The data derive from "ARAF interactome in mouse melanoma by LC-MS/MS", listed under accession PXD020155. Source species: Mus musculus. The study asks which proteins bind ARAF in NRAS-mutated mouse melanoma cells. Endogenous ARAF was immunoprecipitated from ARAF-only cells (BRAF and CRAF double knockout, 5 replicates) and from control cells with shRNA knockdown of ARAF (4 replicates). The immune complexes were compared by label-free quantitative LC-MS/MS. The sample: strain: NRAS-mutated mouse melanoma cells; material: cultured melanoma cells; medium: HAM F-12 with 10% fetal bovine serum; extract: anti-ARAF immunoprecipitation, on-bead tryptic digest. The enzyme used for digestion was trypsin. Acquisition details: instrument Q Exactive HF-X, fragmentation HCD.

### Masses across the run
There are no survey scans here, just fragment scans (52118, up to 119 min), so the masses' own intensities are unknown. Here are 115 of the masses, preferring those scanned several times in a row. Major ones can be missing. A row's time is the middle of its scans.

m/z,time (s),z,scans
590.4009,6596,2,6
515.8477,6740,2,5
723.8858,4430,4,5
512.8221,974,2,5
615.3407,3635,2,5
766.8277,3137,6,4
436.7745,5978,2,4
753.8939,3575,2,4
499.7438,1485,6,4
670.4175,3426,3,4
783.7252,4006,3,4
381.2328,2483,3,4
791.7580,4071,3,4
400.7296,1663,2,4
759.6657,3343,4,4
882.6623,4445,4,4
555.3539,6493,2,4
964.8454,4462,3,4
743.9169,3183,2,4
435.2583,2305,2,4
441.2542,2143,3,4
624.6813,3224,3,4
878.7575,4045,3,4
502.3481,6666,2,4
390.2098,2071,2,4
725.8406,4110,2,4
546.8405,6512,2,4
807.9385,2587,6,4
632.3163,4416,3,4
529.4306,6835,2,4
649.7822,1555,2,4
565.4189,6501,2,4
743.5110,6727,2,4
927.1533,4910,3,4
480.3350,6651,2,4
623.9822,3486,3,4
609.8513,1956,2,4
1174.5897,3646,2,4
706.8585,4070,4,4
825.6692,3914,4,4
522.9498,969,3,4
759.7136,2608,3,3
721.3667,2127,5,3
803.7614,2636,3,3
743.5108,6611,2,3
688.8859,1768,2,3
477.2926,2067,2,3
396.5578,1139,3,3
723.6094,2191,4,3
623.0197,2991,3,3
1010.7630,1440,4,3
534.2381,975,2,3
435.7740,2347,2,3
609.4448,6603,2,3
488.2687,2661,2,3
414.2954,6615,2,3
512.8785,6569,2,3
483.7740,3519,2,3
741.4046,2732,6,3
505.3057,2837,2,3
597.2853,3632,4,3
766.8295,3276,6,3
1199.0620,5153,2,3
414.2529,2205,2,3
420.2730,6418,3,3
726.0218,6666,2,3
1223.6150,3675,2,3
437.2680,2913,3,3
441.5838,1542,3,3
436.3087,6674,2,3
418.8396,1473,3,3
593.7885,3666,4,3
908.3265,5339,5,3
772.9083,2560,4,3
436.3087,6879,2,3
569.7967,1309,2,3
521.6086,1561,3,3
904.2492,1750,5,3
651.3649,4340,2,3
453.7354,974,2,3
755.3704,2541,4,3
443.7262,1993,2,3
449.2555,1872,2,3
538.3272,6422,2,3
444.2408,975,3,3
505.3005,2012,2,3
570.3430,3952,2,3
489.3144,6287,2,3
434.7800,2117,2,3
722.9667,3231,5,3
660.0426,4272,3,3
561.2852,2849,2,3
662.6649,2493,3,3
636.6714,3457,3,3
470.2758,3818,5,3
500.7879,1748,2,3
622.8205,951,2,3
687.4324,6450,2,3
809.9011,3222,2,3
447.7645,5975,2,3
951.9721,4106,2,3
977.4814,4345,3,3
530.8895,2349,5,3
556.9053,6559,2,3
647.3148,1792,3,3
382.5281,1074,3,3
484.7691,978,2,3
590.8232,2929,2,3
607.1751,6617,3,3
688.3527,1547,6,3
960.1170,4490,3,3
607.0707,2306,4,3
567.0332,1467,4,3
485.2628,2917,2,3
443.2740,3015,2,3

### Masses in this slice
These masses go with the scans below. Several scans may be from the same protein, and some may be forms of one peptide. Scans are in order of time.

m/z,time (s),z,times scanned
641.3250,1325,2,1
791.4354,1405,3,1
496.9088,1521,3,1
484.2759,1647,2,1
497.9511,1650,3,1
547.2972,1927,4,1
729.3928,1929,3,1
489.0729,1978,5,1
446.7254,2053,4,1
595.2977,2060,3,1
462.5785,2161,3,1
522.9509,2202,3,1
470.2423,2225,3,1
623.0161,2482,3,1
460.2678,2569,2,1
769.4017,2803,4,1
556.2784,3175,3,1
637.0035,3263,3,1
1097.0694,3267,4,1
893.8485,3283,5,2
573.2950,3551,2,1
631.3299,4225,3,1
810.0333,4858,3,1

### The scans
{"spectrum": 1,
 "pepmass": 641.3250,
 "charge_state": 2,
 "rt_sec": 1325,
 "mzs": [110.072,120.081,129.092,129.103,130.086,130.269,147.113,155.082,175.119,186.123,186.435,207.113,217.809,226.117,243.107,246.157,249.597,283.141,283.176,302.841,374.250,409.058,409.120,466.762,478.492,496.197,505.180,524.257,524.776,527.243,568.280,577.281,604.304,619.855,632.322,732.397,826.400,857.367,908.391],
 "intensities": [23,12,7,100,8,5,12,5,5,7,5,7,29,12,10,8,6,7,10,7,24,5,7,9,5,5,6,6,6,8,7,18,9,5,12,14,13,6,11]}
Matches:
1) FSDSLKDDARK (high, 99%)
Matched peaks: 120.081 is imm. F | 129.103 is y1-H2O | 130.086 is y1-NH3 | 147.113 is y1 | 207.113 is a2 | 374.250 is y3 | 466.762 is y8++ | 604.304 is y5 | 632.322 is parent-H2O++ | 732.397 is y6 | 908.391 is b8

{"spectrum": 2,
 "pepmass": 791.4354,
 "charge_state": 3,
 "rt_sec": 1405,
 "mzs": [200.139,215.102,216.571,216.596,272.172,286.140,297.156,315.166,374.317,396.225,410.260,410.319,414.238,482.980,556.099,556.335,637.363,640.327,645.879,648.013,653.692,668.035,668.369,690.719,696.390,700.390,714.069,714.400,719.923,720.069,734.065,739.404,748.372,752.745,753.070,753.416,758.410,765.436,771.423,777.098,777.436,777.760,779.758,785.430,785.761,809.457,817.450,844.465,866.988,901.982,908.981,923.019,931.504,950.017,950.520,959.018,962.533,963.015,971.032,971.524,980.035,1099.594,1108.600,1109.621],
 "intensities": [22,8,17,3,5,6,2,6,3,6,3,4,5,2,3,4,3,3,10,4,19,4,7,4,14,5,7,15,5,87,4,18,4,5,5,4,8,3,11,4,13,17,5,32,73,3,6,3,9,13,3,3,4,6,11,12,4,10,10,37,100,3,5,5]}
Matches:
1) VDAKPEVQSQPPRVREQRPR (high, 99%)
Matched peaks: 200.139 is internal-AK | 215.102 is b2 | 272.172 is y2 | 286.140 is b3 | 315.166 is internal-DAK | 396.225 is b4-H2O | 410.260 is y3-H2O | 414.238 is b4 | 556.335 is y4 | 637.363 is y10-NH3++ | 640.327 is b6 | 645.879 is y10++ | 696.390 is y17+++ | 720.069 is y18+++ | 739.404 is b7 | 753.416 is y12++ | 758.410 is y19+++ | 785.430 is parent-H2O+++ | 785.761 is parent-NH3+++ | 817.450 is y13++ | 844.465 is b15++ | 866.988 is y14++ | 908.981 is b16++ | 931.504 is y15++ | 971.032 is y16-H2O++ | 971.524 is y16-NH3++ | 980.035 is y16++ | 1099.594 is b19++

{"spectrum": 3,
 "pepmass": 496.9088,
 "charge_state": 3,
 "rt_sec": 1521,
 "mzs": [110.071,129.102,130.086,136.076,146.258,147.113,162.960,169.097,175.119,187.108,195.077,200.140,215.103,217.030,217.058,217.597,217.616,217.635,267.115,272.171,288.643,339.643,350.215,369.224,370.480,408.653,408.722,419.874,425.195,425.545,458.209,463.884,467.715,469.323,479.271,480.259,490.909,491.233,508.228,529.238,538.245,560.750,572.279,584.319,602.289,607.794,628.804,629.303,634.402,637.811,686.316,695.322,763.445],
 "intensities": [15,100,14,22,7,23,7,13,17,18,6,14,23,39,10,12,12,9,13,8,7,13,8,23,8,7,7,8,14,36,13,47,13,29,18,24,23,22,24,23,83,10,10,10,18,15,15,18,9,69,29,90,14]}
Against scan 2, the neutral mass is about 883.58 Da lighter. Recurring here: that scan's b2 and y2. Shifted by that mass, divided by the ion's charge: that scan's y16++ to 538.245 (y9++ here), y18+++ to 425.545 (y11+++ here), y19+++ to 463.884 (y12+++ here).
Matches:
1) VDAKPEVQSQPPR + a calcium ion in place of two protons (+37.947 Da) (site open) (fairly high, 90%)
Matched peaks: 175.119 is y1 | 187.108 is a2 | 200.140 is internal-AK | 215.103 is b2 | 272.171 is y2 | 339.643 is b6++ | 369.224 is y3 | 425.545 is y11+++ | 463.884 is y12+++ | 479.271 is y4-H2O | 480.259 is y4-NH3 | 490.909 is parent-H2O+++ | 491.233 is parent-NH3+++ | 529.238 is y9-H2O++ | 538.245 is y9++ | 560.750 is b10++ | 584.319 is y5 | 602.289 is y10++ | 628.804 is y11-H2O++ | 629.303 is y11-NH3++ | 637.811 is y11++ | 686.316 is y12-H2O++ | 695.322 is y12++

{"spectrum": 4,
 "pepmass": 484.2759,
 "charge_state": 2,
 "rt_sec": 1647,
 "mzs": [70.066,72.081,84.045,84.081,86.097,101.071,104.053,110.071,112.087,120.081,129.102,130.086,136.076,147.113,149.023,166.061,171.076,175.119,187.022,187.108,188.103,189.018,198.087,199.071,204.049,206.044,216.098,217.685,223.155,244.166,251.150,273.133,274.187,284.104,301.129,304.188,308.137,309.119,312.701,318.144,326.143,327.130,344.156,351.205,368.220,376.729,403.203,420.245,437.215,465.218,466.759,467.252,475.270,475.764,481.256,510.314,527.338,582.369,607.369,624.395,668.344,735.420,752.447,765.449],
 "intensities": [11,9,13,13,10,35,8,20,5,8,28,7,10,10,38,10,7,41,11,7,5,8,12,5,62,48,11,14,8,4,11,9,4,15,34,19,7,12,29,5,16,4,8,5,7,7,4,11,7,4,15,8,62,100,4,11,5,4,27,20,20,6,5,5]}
Matches:
1) QSQPPRVR (high, 99%)
Matched peaks: 70.066 is imm. P | 72.081 is imm. V | 84.045 is imm. Q-NH3 | 101.071 is a1 | 112.087 is imm. R-NH3 | 175.119 is y1 | 188.103 is a2 | 198.087 is b2-H2O | 199.071 is b2-NH3 | 216.098 is b2 | 274.187 is y2 | 304.188 is y5-NH3++ | 312.701 is y5++ | 326.143 is b3-H2O | 327.130 is b3-NH3 | 344.156 is b3 | 368.220 is y6-NH3++ | 376.729 is y6++ | 420.245 is y7++ | 475.270 is parent-H2O++ | 475.764 is parent-NH3++ | 510.314 is y4-NH3 | 527.338 is y4 | 607.369 is y5-NH3 | 624.395 is y5 | 735.420 is y6-NH3 | 752.447 is y6

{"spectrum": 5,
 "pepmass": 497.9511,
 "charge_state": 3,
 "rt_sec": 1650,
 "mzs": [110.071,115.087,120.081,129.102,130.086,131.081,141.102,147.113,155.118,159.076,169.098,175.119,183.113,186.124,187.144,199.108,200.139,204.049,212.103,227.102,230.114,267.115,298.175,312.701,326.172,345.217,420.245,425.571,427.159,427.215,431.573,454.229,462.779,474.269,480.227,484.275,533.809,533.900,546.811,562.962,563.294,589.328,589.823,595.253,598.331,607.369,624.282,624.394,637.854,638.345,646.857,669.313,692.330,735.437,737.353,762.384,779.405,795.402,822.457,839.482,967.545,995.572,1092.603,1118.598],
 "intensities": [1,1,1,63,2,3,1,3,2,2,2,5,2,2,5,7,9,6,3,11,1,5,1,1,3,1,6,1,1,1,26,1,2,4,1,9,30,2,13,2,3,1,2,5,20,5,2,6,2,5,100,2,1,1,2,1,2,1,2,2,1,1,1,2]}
Relative to scan 4, this peptide measures about 524.29 Da heavier. Shared peaks include that scan's y1, y5, y5++ and y7++.
Matches:
1) AKPEVQSQPPRVR (high, 99%)
Matched peaks: 175.119 is y1 | 183.113 is b2-NH3 | 199.108 is internal-PE-CO | 200.139 is b2 | 227.102 is internal-PE | 312.701 is y5++ | 326.172 is internal-PEV | 420.245 is y7++ | 431.573 is y11+++ | 454.229 is internal-PEVQ | 474.269 is y12+++ | 484.275 is y8++ | 533.809 is y9++ | 589.328 is y10-H2O++ | 589.823 is y10-NH3++ | 598.331 is y10++ | 607.369 is y5-NH3 | 624.394 is y5 | 637.854 is y11-H2O++ | 638.345 is y11-NH3++ | 646.857 is y11++ | 822.457 is y7-NH3 | 839.482 is y7 | 967.545 is y8

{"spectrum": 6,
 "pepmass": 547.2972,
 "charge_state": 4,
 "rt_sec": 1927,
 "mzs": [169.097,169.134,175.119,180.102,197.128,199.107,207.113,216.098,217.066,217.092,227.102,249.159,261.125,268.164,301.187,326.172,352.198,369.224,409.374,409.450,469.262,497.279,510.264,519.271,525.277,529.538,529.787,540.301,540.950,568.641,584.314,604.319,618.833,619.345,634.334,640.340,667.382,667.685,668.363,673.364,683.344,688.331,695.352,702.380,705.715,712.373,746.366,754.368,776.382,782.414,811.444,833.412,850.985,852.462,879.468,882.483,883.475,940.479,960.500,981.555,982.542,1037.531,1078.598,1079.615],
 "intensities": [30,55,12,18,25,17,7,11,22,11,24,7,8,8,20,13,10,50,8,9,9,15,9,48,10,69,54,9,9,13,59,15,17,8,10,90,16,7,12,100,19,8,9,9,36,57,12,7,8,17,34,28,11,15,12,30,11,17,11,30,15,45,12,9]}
Relative to scan 3, the neutral mass is about 697.46 Da heavier. Recurring here: that scan's y1, y3 and y5.
Matches:
1) APVSQPRVDAKPEVQSQPPR (high, 99%)
Matched peaks: 169.097 is b2 | 169.134 is internal-PV-CO | 175.119 is y1 | 197.128 is internal-PV | 199.107 is internal-PE-CO | 216.098 is internal-SQ | 227.102 is internal-PE | 268.164 is b3 | 326.172 is internal-PEV | 352.198 is y3-NH3 | 369.224 is y3 | 497.279 is y4 | 510.264 is y9-H2O++ | 519.271 is y9++ | 529.538 is y19++++ | 529.787 is y19++++ isotope | 568.641 is y15+++ | 584.314 is y5 | 618.833 is y11++ | 640.340 is y17+++ | 673.364 is y18+++ | 695.352 is y6-NH3 | 705.715 is y19+++ | 712.373 is y6 | 811.444 is y7 | 852.462 is y15++ | 940.479 is y8 | 1037.531 is y9

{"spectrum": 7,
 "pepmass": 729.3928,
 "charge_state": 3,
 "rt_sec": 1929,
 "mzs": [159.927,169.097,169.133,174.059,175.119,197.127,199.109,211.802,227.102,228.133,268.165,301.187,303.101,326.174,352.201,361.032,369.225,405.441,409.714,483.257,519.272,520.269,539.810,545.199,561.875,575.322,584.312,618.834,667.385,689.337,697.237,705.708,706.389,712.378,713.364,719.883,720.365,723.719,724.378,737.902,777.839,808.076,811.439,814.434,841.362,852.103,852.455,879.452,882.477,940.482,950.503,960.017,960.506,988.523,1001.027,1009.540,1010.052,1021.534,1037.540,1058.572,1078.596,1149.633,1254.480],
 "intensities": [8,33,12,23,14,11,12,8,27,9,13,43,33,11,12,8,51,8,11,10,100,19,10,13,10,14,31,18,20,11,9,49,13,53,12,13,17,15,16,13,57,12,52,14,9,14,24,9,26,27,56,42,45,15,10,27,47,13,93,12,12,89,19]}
Same neutral mass as scan 6, in a different charge state and at about the same time. Recurring here: that scan's y6, y7, y8, y9, y9++, y11++, y15++ and y19+++.
Matches:
1) APVSQPRVDAKPEVQSQPPR (high, 99%)
Matched peaks: 169.097 is b2 | 169.133 is internal-PV-CO | 175.119 is y1 | 197.127 is internal-PV | 199.109 is internal-PE-CO | 227.102 is internal-PE | 228.133 is internal-VQ | 268.165 is b3 | 352.201 is y3-NH3 | 369.225 is y3 | 483.257 is b5 | 519.272 is y9++ | 575.322 is b11++ | 584.312 is y5 | 618.834 is y11++ | 667.385 is internal-PRVDAK | 705.708 is y19+++ | 712.378 is y6 | 723.719 is parent-NH3+++ | 737.902 is b14++ | 811.439 is y7 | 852.455 is y15++ | 940.482 is y8 | 950.503 is b9 | 960.017 is y17++ | 1001.027 is y18-NH3++ | 1009.540 is y18++ | 1021.534 is b10 | 1037.540 is y9 | 1149.633 is b11

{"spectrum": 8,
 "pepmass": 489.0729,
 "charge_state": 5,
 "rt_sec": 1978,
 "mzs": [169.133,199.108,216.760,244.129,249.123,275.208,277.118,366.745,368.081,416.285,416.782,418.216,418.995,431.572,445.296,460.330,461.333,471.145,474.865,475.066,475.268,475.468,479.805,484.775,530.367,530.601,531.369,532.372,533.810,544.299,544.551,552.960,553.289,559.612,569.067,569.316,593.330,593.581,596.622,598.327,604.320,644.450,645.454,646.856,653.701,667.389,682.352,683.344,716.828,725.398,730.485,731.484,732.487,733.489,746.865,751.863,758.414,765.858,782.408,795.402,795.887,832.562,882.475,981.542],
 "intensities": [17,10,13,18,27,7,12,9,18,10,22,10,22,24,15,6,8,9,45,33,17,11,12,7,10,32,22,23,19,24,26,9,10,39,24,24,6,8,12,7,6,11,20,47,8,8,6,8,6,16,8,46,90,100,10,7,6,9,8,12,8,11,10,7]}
Against scan 6, this peptide measures about 255.17 Da heavier. Moved by the same mass, divided by the ion's charge: that scan's y9++ to 646.856 (y11++ here), y15+++ to 653.701 (y17+++ here), y17+++ to 725.398 (y19+++ here), y18+++ to 758.414 (y20+++ here).
Matches:
1) APVSQPRVDAKPEVQSQPPRVR (fairly high, 90%)
Matched peaks: 431.572 is y11+++ | 474.865 is y21^5 | 475.066 is y21^5 isotope | 475.268 is y8-H2O++ | 533.810 is y9++ | 569.316 is y15+++ | 598.327 is y10++ | 646.856 is y11++ | 653.701 is y17+++ | 725.398 is y19+++ | 758.414 is y20+++

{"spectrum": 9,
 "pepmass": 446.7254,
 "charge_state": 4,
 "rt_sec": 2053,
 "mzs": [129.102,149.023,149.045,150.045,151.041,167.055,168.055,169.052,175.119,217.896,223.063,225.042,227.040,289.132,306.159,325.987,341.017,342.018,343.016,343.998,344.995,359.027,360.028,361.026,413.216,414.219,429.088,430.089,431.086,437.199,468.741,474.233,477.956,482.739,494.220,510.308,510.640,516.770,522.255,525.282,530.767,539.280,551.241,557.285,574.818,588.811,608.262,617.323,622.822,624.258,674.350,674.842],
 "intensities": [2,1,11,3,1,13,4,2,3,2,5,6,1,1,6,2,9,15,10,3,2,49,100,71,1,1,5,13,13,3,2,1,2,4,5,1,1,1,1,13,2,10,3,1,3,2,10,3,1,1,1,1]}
Matches:
1) NDRGPGGPRGIVGGGMMR (fairly high, 90%)
Matched peaks: 175.119 is y1 | 289.132 is y2-NH3 | 306.159 is y2 | 437.199 is y3 | 482.739 is b10++ | 494.220 is y4 | 530.767 is b11-NH3++ | 539.280 is b11++ | 551.241 is y5 | 557.285 is y17+++ | 588.811 is b12++ | 608.262 is y6 | 617.323 is b13++ | 622.822 is y13++ | 674.350 is b15++

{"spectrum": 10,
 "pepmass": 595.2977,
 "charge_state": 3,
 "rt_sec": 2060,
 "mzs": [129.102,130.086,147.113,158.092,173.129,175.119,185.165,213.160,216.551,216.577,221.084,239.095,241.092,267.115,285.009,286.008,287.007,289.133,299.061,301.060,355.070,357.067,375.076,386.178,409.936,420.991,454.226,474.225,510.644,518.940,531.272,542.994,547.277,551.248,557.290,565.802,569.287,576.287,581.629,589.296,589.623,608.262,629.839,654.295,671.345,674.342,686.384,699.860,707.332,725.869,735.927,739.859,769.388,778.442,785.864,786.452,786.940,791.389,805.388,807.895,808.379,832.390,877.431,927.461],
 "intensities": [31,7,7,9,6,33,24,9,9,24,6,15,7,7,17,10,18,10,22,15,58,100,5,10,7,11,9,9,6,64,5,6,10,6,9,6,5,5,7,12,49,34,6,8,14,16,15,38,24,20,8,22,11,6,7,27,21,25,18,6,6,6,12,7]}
Same neutral mass as scan 9, in a different charge state and at about the same time. Shared peaks include that scan's b15++, y1, y5 and y6.
Matches:
1) NDRGPGGPRGIVGGGMMR (high, 99%)
Matched peaks: 158.092 is y1-NH3 | 175.119 is y1 | 289.133 is y2-NH3 | 386.178 is b3 | 454.226 is b9++ | 474.225 is b10-NH3++ | 518.940 is y16+++ | 551.248 is y5 | 557.290 is y11-NH3++ | 565.802 is y11++ | 589.296 is parent-H2O+++ | 589.623 is parent-NH3+++ | 608.262 is y6 | 654.295 is b7 | 671.345 is y14++ | 674.342 is b15++ | 699.860 is y15++ | 707.332 is y7 | 739.859 is b16++ | 769.388 is y16-NH3++ | 805.388 is b17++ | 877.431 is y9

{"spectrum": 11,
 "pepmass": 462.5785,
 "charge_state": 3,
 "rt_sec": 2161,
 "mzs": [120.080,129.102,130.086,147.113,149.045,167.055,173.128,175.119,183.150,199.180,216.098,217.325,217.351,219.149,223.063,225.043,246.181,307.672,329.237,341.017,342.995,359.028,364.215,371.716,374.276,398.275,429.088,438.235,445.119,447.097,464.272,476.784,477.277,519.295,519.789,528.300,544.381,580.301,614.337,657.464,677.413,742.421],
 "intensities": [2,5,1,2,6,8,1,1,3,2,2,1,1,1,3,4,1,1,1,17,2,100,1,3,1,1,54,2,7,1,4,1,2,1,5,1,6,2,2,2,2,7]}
Matches:
1) TNMSPIPKDNLR (fairly high, 90%)
Matched peaks: 175.119 is y1 | 216.098 is b2 | 371.716 is y6++ | 476.784 is y8++ | 742.421 is y6

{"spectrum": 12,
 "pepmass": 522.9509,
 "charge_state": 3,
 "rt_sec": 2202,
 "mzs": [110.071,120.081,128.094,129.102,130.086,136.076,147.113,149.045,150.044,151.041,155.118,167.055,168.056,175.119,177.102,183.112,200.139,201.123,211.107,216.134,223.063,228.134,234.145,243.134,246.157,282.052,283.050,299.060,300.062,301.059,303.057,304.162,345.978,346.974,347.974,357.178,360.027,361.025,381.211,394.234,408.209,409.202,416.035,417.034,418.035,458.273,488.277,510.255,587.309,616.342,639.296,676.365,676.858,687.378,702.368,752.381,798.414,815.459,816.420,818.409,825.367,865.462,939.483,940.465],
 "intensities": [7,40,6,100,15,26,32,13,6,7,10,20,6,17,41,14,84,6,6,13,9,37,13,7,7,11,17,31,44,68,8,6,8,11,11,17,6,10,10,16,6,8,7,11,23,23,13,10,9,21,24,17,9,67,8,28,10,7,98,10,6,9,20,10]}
Matches:
1) SKTKEQILEEFSK (high, 99%)
Matched peaks: 120.081 is imm. F | 129.102 is y1-H2O | 130.086 is y1-NH3 | 147.113 is y1 | 216.134 is b2 | 234.145 is y2 | 381.211 is y3 | 510.255 is y4 | 639.296 is y5 | 676.365 is y11++ | 702.368 is b6 | 752.381 is y6 | 815.459 is b7 | 865.462 is y7

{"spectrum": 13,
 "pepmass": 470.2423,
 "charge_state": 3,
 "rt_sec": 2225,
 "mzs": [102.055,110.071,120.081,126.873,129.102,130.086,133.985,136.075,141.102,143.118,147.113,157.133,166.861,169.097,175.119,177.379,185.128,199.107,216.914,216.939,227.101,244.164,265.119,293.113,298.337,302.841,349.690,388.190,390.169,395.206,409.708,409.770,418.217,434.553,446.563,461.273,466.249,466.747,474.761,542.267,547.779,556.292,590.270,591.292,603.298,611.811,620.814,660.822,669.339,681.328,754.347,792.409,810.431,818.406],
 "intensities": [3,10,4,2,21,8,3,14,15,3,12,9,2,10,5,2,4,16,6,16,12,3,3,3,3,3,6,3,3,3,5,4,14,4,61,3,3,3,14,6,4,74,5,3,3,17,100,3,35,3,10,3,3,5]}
Matches:
1) APEYLHRFYGR (high, 99%)
Matched peaks: 102.055 is imm. E | 110.071 is imm. H | 120.081 is imm. F | 136.075 is imm. Y | 141.102 is a2 | 169.097 is b2 | 175.119 is y1 | 199.107 is internal-PE-CO | 227.101 is internal-PE | 265.119 is internal-EY-CO | 293.113 is internal-EY | 349.690 is y5++ | 390.169 is internal-PEY | 395.206 is y3 | 409.708 is y6-NH3++ | 418.217 is y6++ | 446.563 is y10+++ | 466.249 is y7-NH3++ | 466.747 is y7-NH3++ isotope | 474.761 is y7++ | 542.267 is y4 | 547.779 is y8-NH3++ | 556.292 is y8++ | 611.811 is y9-H2O++ | 620.814 is y9++ | 660.822 is y10-NH3++ | 669.339 is y10++ | 818.406 is y6-NH3

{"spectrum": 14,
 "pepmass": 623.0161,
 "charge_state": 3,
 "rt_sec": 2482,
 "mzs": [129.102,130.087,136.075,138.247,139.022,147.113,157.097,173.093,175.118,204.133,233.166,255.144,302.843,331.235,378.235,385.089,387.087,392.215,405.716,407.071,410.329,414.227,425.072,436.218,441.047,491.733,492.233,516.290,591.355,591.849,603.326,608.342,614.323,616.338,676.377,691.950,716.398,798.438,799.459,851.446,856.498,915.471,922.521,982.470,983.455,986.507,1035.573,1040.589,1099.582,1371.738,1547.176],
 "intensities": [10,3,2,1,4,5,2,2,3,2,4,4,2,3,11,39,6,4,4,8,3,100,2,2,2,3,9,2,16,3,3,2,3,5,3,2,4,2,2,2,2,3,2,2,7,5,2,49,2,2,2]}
Matches:
1) TAVRRQDPQVLSPFPR (fairly high, 90%)
Matched peaks: 173.093 is b2 | 175.118 is y1 | 255.144 is y2-NH3 | 405.716 is b7-NH3++ | 414.227 is b7++ | 516.290 is y4 | 603.326 is y5 | 676.377 is b12++ | 716.398 is y6 | 798.438 is b14++ | 1040.589 is y9

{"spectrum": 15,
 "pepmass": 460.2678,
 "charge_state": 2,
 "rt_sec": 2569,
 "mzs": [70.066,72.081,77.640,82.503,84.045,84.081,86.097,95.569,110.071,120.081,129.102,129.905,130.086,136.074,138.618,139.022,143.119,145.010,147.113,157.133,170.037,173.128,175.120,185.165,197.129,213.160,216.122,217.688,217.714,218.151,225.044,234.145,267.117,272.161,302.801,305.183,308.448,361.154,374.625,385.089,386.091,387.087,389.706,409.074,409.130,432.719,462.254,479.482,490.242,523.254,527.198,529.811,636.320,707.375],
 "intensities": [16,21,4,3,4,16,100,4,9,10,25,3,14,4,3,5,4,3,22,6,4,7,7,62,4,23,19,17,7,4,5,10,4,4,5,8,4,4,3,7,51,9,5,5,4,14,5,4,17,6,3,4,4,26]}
Matches:
1) IVAISMASK (fairly high, 95%)
Matched peaks: 72.081 is imm. V | 84.081 is imm. K-NH3 | 86.097 is imm. L/I | 129.102 is y1-H2O | 130.086 is y1-NH3 | 147.113 is y1 | 185.165 is a2 | 213.160 is b2 | 234.145 is y2 | 272.161 is internal-AIS | 305.183 is y3 | 523.254 is y5 | 707.375 is y7

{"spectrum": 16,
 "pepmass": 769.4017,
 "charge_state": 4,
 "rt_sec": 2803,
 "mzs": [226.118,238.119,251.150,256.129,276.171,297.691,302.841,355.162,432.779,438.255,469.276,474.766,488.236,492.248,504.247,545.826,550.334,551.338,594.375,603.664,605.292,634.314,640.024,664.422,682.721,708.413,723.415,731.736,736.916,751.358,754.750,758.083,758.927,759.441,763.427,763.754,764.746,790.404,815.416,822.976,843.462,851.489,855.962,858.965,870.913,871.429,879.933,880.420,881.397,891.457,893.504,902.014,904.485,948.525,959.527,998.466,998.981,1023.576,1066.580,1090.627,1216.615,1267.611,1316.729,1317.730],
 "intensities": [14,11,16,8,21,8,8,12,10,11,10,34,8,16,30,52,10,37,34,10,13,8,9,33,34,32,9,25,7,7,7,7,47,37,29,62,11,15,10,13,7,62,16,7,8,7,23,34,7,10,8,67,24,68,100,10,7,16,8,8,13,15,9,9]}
Matches:
1) HLEELEEKSATPPPAEPASLPQEPPKPR (fairly high, 90%)
Matched peaks: 238.119 is internal-PAS-H2O | 251.150 is b2 | 256.129 is internal-PAS | 297.691 is y5++ | 355.162 is internal-PQE | 474.766 is y8++ | 492.248 is internal-PPPAE | 594.375 is y5 | 634.314 is b11++ | 723.415 is y6 | 751.358 is b6 | 815.416 is b15++ | 851.489 is y7 | 855.962 is y16++ | 870.913 is b16-H2O++ | 871.429 is b16-NH3++ | 879.933 is b16++ | 880.420 is b7 | 904.485 is y17++ | 948.525 is y8 | 998.981 is b19-NH3++ | 1267.611 is b11 | 1316.729 is y12 | 1317.730 is y12 isotope

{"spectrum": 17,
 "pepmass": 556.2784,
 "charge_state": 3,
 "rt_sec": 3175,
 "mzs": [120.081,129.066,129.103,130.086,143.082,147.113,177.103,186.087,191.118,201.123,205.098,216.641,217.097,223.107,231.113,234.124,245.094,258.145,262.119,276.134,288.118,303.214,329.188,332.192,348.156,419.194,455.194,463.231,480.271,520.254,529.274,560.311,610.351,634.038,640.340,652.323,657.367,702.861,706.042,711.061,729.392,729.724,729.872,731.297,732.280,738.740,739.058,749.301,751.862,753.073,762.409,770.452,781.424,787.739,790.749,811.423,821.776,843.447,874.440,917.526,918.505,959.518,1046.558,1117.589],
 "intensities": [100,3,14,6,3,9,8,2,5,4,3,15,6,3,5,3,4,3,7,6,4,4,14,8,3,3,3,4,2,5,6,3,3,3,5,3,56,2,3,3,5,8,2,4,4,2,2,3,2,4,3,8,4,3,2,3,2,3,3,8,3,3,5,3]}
Matches:
1) FNTDAAEFIPQERK with an M+1 precursor (high, 99%)
Matched peaks: 120.081 is imm. F | 129.103 is y1-H2O | 130.086 is y1-NH3 | 143.082 is internal-AA | 147.113 is y1 | 234.124 is a2 | 245.094 is b2-NH3 | 262.119 is b2 | 288.118 is internal-TDA | 303.214 is y2 | 329.188 is y5++ | 348.156 is internal-AEF | 419.194 is internal-AAEF | 560.311 is y4 | 640.340 is y5-NH3 | 657.367 is y5 | 702.861 is y12++ | 731.297 is b7-H2O | 732.280 is b7-NH3 | 749.301 is b7 | 751.862 is b13-NH3++ | 770.452 is y6 | 917.526 is y7 | 1046.558 is y8 | 1117.589 is y9

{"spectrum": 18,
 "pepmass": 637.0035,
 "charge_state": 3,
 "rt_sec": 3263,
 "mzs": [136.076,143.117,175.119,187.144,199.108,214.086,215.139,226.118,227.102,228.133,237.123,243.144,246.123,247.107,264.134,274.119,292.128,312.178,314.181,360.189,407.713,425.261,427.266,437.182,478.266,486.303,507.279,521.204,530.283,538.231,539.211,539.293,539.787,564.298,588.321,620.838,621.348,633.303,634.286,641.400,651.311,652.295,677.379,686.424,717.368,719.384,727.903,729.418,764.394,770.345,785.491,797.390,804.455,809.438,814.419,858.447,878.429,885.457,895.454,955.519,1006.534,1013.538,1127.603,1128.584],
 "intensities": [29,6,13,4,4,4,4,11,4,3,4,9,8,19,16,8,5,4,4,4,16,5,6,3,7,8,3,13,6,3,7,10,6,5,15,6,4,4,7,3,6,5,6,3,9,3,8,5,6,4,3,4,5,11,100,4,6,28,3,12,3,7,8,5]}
Matches:
1) QYYTLLNKAPEYLHR (high, 99%)
Matched peaks: 136.076 is imm. Y | 175.119 is y1 | 187.144 is internal-TL-CO | 199.108 is internal-PE-CO | 215.139 is internal-TL | 227.102 is internal-PE | 228.133 is internal-LN | 243.144 is internal-NK | 264.134 is a2 | 274.119 is b2-H2O | 292.128 is b2 | 312.178 is y2 | 314.181 is internal-NKA | 407.713 is y6++ | 425.261 is y3 | 427.266 is internal-LNKA | 437.182 is b3-H2O | 507.279 is y8++ | 538.231 is b4-H2O | 539.211 is b4-NH3 | 539.293 is b9-H2O++ | 539.787 is b9-NH3++ | 564.298 is y9++ | 588.321 is y4 | 620.838 is y10++ | 651.311 is b5-H2O | 652.295 is b5-NH3 | 677.379 is y11++ | 717.368 is y5 | 719.384 is y12-NH3++ | 727.903 is y12++ | 764.394 is b6-H2O | 797.390 is y6-NH3 | 809.438 is y13++ | 814.419 is y6 | 878.429 is b7-H2O | 885.457 is y7 | 1006.534 is b8-H2O | 1013.538 is y8 | 1127.603 is y9

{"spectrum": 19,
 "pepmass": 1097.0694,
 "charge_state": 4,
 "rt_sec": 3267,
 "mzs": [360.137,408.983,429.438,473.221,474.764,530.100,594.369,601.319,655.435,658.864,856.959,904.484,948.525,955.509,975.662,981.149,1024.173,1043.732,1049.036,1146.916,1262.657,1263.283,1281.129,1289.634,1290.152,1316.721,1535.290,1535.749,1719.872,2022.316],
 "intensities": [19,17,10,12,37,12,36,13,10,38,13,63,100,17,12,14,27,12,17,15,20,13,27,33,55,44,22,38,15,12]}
Relative to scan 16, the neutral mass is about 1310.67 Da heavier. Shared peaks include scan 16's y5, y8, y8++, y12 and y17++. Moved by the same mass, divided by the ion's charge: that scan's b11++ to 1289.634 (b22++ here).
Matches:
1) TEELKPQVEEKHLEELEEKSATPPPAEPASLPQEPPKPR (low, 60%)
Matched peaks: 360.137 is b3 | 473.221 is b4 | 474.764 is y8++ | 594.369 is y5 | 601.319 is b5 | 658.864 is y12++ | 904.484 is y17++ | 948.525 is y8 | 1281.129 is b22-NH3++ | 1289.634 is b22++ | 1316.721 is y12

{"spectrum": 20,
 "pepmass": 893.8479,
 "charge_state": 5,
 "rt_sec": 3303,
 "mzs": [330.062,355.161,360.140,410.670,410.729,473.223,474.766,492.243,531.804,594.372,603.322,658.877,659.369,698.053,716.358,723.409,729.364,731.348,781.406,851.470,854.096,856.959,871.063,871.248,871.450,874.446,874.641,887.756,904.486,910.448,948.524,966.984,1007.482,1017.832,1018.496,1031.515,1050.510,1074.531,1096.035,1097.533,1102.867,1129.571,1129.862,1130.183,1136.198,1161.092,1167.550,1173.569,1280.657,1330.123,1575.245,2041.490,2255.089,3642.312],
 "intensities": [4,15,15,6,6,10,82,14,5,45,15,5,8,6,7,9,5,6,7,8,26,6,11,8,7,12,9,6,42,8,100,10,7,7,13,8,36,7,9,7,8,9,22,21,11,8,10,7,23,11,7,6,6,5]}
Matches:
1) TEELKPQVEEKHLEELEEKS[+79.9663]ATPPPAEPASLPQEPPKPR (low, 45%)
2) TEELKPQVEEKHLEELEEKSAT[+79.9663]PPPAEPASLPQEPPKPR (low, 40%)
Matched peaks (first sequence): 355.161 is internal-PQE | 360.140 is b3 | 473.223 is b4 | 474.766 is y8++ | 492.243 is internal-PPPAE | 594.372 is y5 | 603.322 is y17+++ | 658.877 is y12++ | 716.358 is y20+++ | 723.409 is y6 | 781.406 is b13++ | 851.470 is y7 | 904.486 is y17++ | 910.448 is b15++ | 948.524 is y8 | 966.984 is b16++ | 1007.482 is b26+++ | 1031.515 is b17++ | 1050.510 is b27+++ | 1096.035 is b18++ | 1129.571 is y21-NH3++ | 1280.657 is b22-H3PO4++ | 1575.245 is b27++

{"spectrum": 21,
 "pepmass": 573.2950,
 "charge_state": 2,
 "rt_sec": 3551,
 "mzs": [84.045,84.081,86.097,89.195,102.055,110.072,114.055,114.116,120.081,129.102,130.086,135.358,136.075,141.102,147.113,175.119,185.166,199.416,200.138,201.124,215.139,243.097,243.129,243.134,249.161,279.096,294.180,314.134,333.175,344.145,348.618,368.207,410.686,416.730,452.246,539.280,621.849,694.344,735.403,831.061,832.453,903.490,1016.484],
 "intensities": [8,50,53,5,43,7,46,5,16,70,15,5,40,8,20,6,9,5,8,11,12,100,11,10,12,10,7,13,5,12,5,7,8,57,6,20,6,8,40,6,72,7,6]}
Matches:
1) [+42.0106]-AEAPPVSGTFK (high, 99%)
Matched peaks: 84.045 is imm. E-H2O | 84.081 is imm. K-NH3 | 102.055 is imm. E | 114.055 is b1 | 120.081 is imm. F | 129.102 is y1-H2O | 130.086 is y1-NH3 | 147.113 is y1 | 243.097 is b2 | 294.180 is y2 | 314.134 is b3 | 368.207 is y7++ | 416.730 is y8++ | 452.246 is y4 | 539.280 is y5 | 694.344 is b7 | 735.403 is y7 | 832.453 is y8 | 903.490 is y9

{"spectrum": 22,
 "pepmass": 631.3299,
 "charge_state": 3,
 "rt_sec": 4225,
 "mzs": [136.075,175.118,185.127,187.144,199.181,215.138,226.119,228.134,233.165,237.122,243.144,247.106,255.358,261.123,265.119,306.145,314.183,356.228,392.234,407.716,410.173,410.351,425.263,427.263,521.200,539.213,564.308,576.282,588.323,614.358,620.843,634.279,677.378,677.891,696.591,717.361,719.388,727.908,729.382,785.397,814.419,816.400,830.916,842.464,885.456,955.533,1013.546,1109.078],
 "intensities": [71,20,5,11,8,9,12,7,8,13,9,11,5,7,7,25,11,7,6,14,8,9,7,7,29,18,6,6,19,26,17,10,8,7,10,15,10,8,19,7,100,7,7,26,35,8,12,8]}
Relative to scan 18, the neutral mass is about 17.02 Da lighter. The peaks in common include scan 18's y5, y6, y6++, y7, y8, y10++, y11++ and y12++.
Matches:
1) [-17.0265]-QYYTLLNKAPEYLHR (high, 99%)
Matched peaks: 136.075 is imm. Y | 175.118 is y1 | 187.144 is internal-TL-CO | 215.138 is internal-TL | 228.134 is internal-LN | 237.122 is internal-YT-CO | 243.144 is internal-NK | 247.106 is a2 | 265.119 is internal-YT | 314.183 is internal-NKA | 356.228 is internal-LNK | 407.716 is y6++ | 410.173 is a3 | 425.263 is y3 | 427.263 is internal-LNKA | 521.200 is b4-H2O | 539.213 is b4 | 588.323 is y4 | 620.843 is y10++ | 634.279 is b5-H2O | 677.378 is y11++ | 717.361 is y5 | 719.388 is y12-NH3++ | 727.908 is y12++ | 814.419 is y6 | 885.456 is y7 | 1013.546 is y8

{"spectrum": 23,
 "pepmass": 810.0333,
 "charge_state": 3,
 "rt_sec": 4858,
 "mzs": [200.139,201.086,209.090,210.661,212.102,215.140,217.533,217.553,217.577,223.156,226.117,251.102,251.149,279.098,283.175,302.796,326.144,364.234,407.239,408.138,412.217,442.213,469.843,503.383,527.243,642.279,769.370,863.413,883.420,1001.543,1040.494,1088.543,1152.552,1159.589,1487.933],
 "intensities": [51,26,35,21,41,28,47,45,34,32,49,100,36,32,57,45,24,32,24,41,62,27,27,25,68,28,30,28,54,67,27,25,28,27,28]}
Matches: unassigned

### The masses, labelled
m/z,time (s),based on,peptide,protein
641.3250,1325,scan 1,FSDSLKDDARK,Nfx1
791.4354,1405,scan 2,VDAKPEVQSQPPRVREQRPR,G3bp2
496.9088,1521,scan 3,VDAKPEVQSQPPR with a calcium ion in place of two protons (+37.947 Da) (unlocalised),G3bp2
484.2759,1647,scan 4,QSQPPRVR,G3bp2
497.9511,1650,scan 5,AKPEVQSQPPRVR,G3bp2
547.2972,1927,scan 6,APVSQPRVDAKPEVQSQPPR,G3bp2
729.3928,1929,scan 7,APVSQPRVDAKPEVQSQPPR,G3bp2
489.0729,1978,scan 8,APVSQPRVDAKPEVQSQPPRVR,G3bp2
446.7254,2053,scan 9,NDRGPGGPRGIVGGGMMR,G3bp2
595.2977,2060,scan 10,NDRGPGGPRGIVGGGMMR,G3bp2
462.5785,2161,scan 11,TNMSPIPKDNLR,Nfx1
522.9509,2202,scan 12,SKTKEQILEEFSK,Syncrip
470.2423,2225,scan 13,APEYLHRFYGR,G3bp2
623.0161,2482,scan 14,TAVRRQDPQVLSPFPR,Nfx1
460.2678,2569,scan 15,IVAISMASK,Nfx1
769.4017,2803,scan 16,HLEELEEKSATPPPAEPASLPQEPPKPR,a variant or close relative of G3bp2
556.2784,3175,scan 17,FNTDAAEFIPQERK with an M+1 precursor,Nfx1
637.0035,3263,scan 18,QYYTLLNKAPEYLHR,G3bp2
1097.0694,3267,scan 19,TEELKPQVEEKHLEELEEKSATPPPAEPASLPQEPPKPR (uncertain),"a variant or close relative of G3bp2, if the peptide is right"
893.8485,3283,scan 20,TEELKPQVEEKHLEELEEKS[+79.9663]ATPPPAEPASLPQEPPKPR (site uncertain),a variant or close relative of G3bp2
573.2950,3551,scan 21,[+42.0106]-AEAPPVSGTFK,Nfx1
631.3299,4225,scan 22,[-17.0265]-QYYTLLNKAPEYLHR,G3bp2
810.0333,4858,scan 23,no label,-

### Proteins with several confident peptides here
- Scans 1, 11, 14, 15, 17 and 21: 6 peptides of Transcriptional repressor NF-X1 (Nfx1, B1AY10). These scans cover residues 2-26, 270-281, 309-324, 905-913 and 976-986 of its 1114 residues.
- Scans 2, 3, 4, 5, 6, 7, 8, 9, 10, 13, 16, 18, 20 and 22: 11 peptides of Ras GTPase-activating protein-binding protein 2 (G3bp2, P97379) or of its close relatives. Scan 19 may belong here too.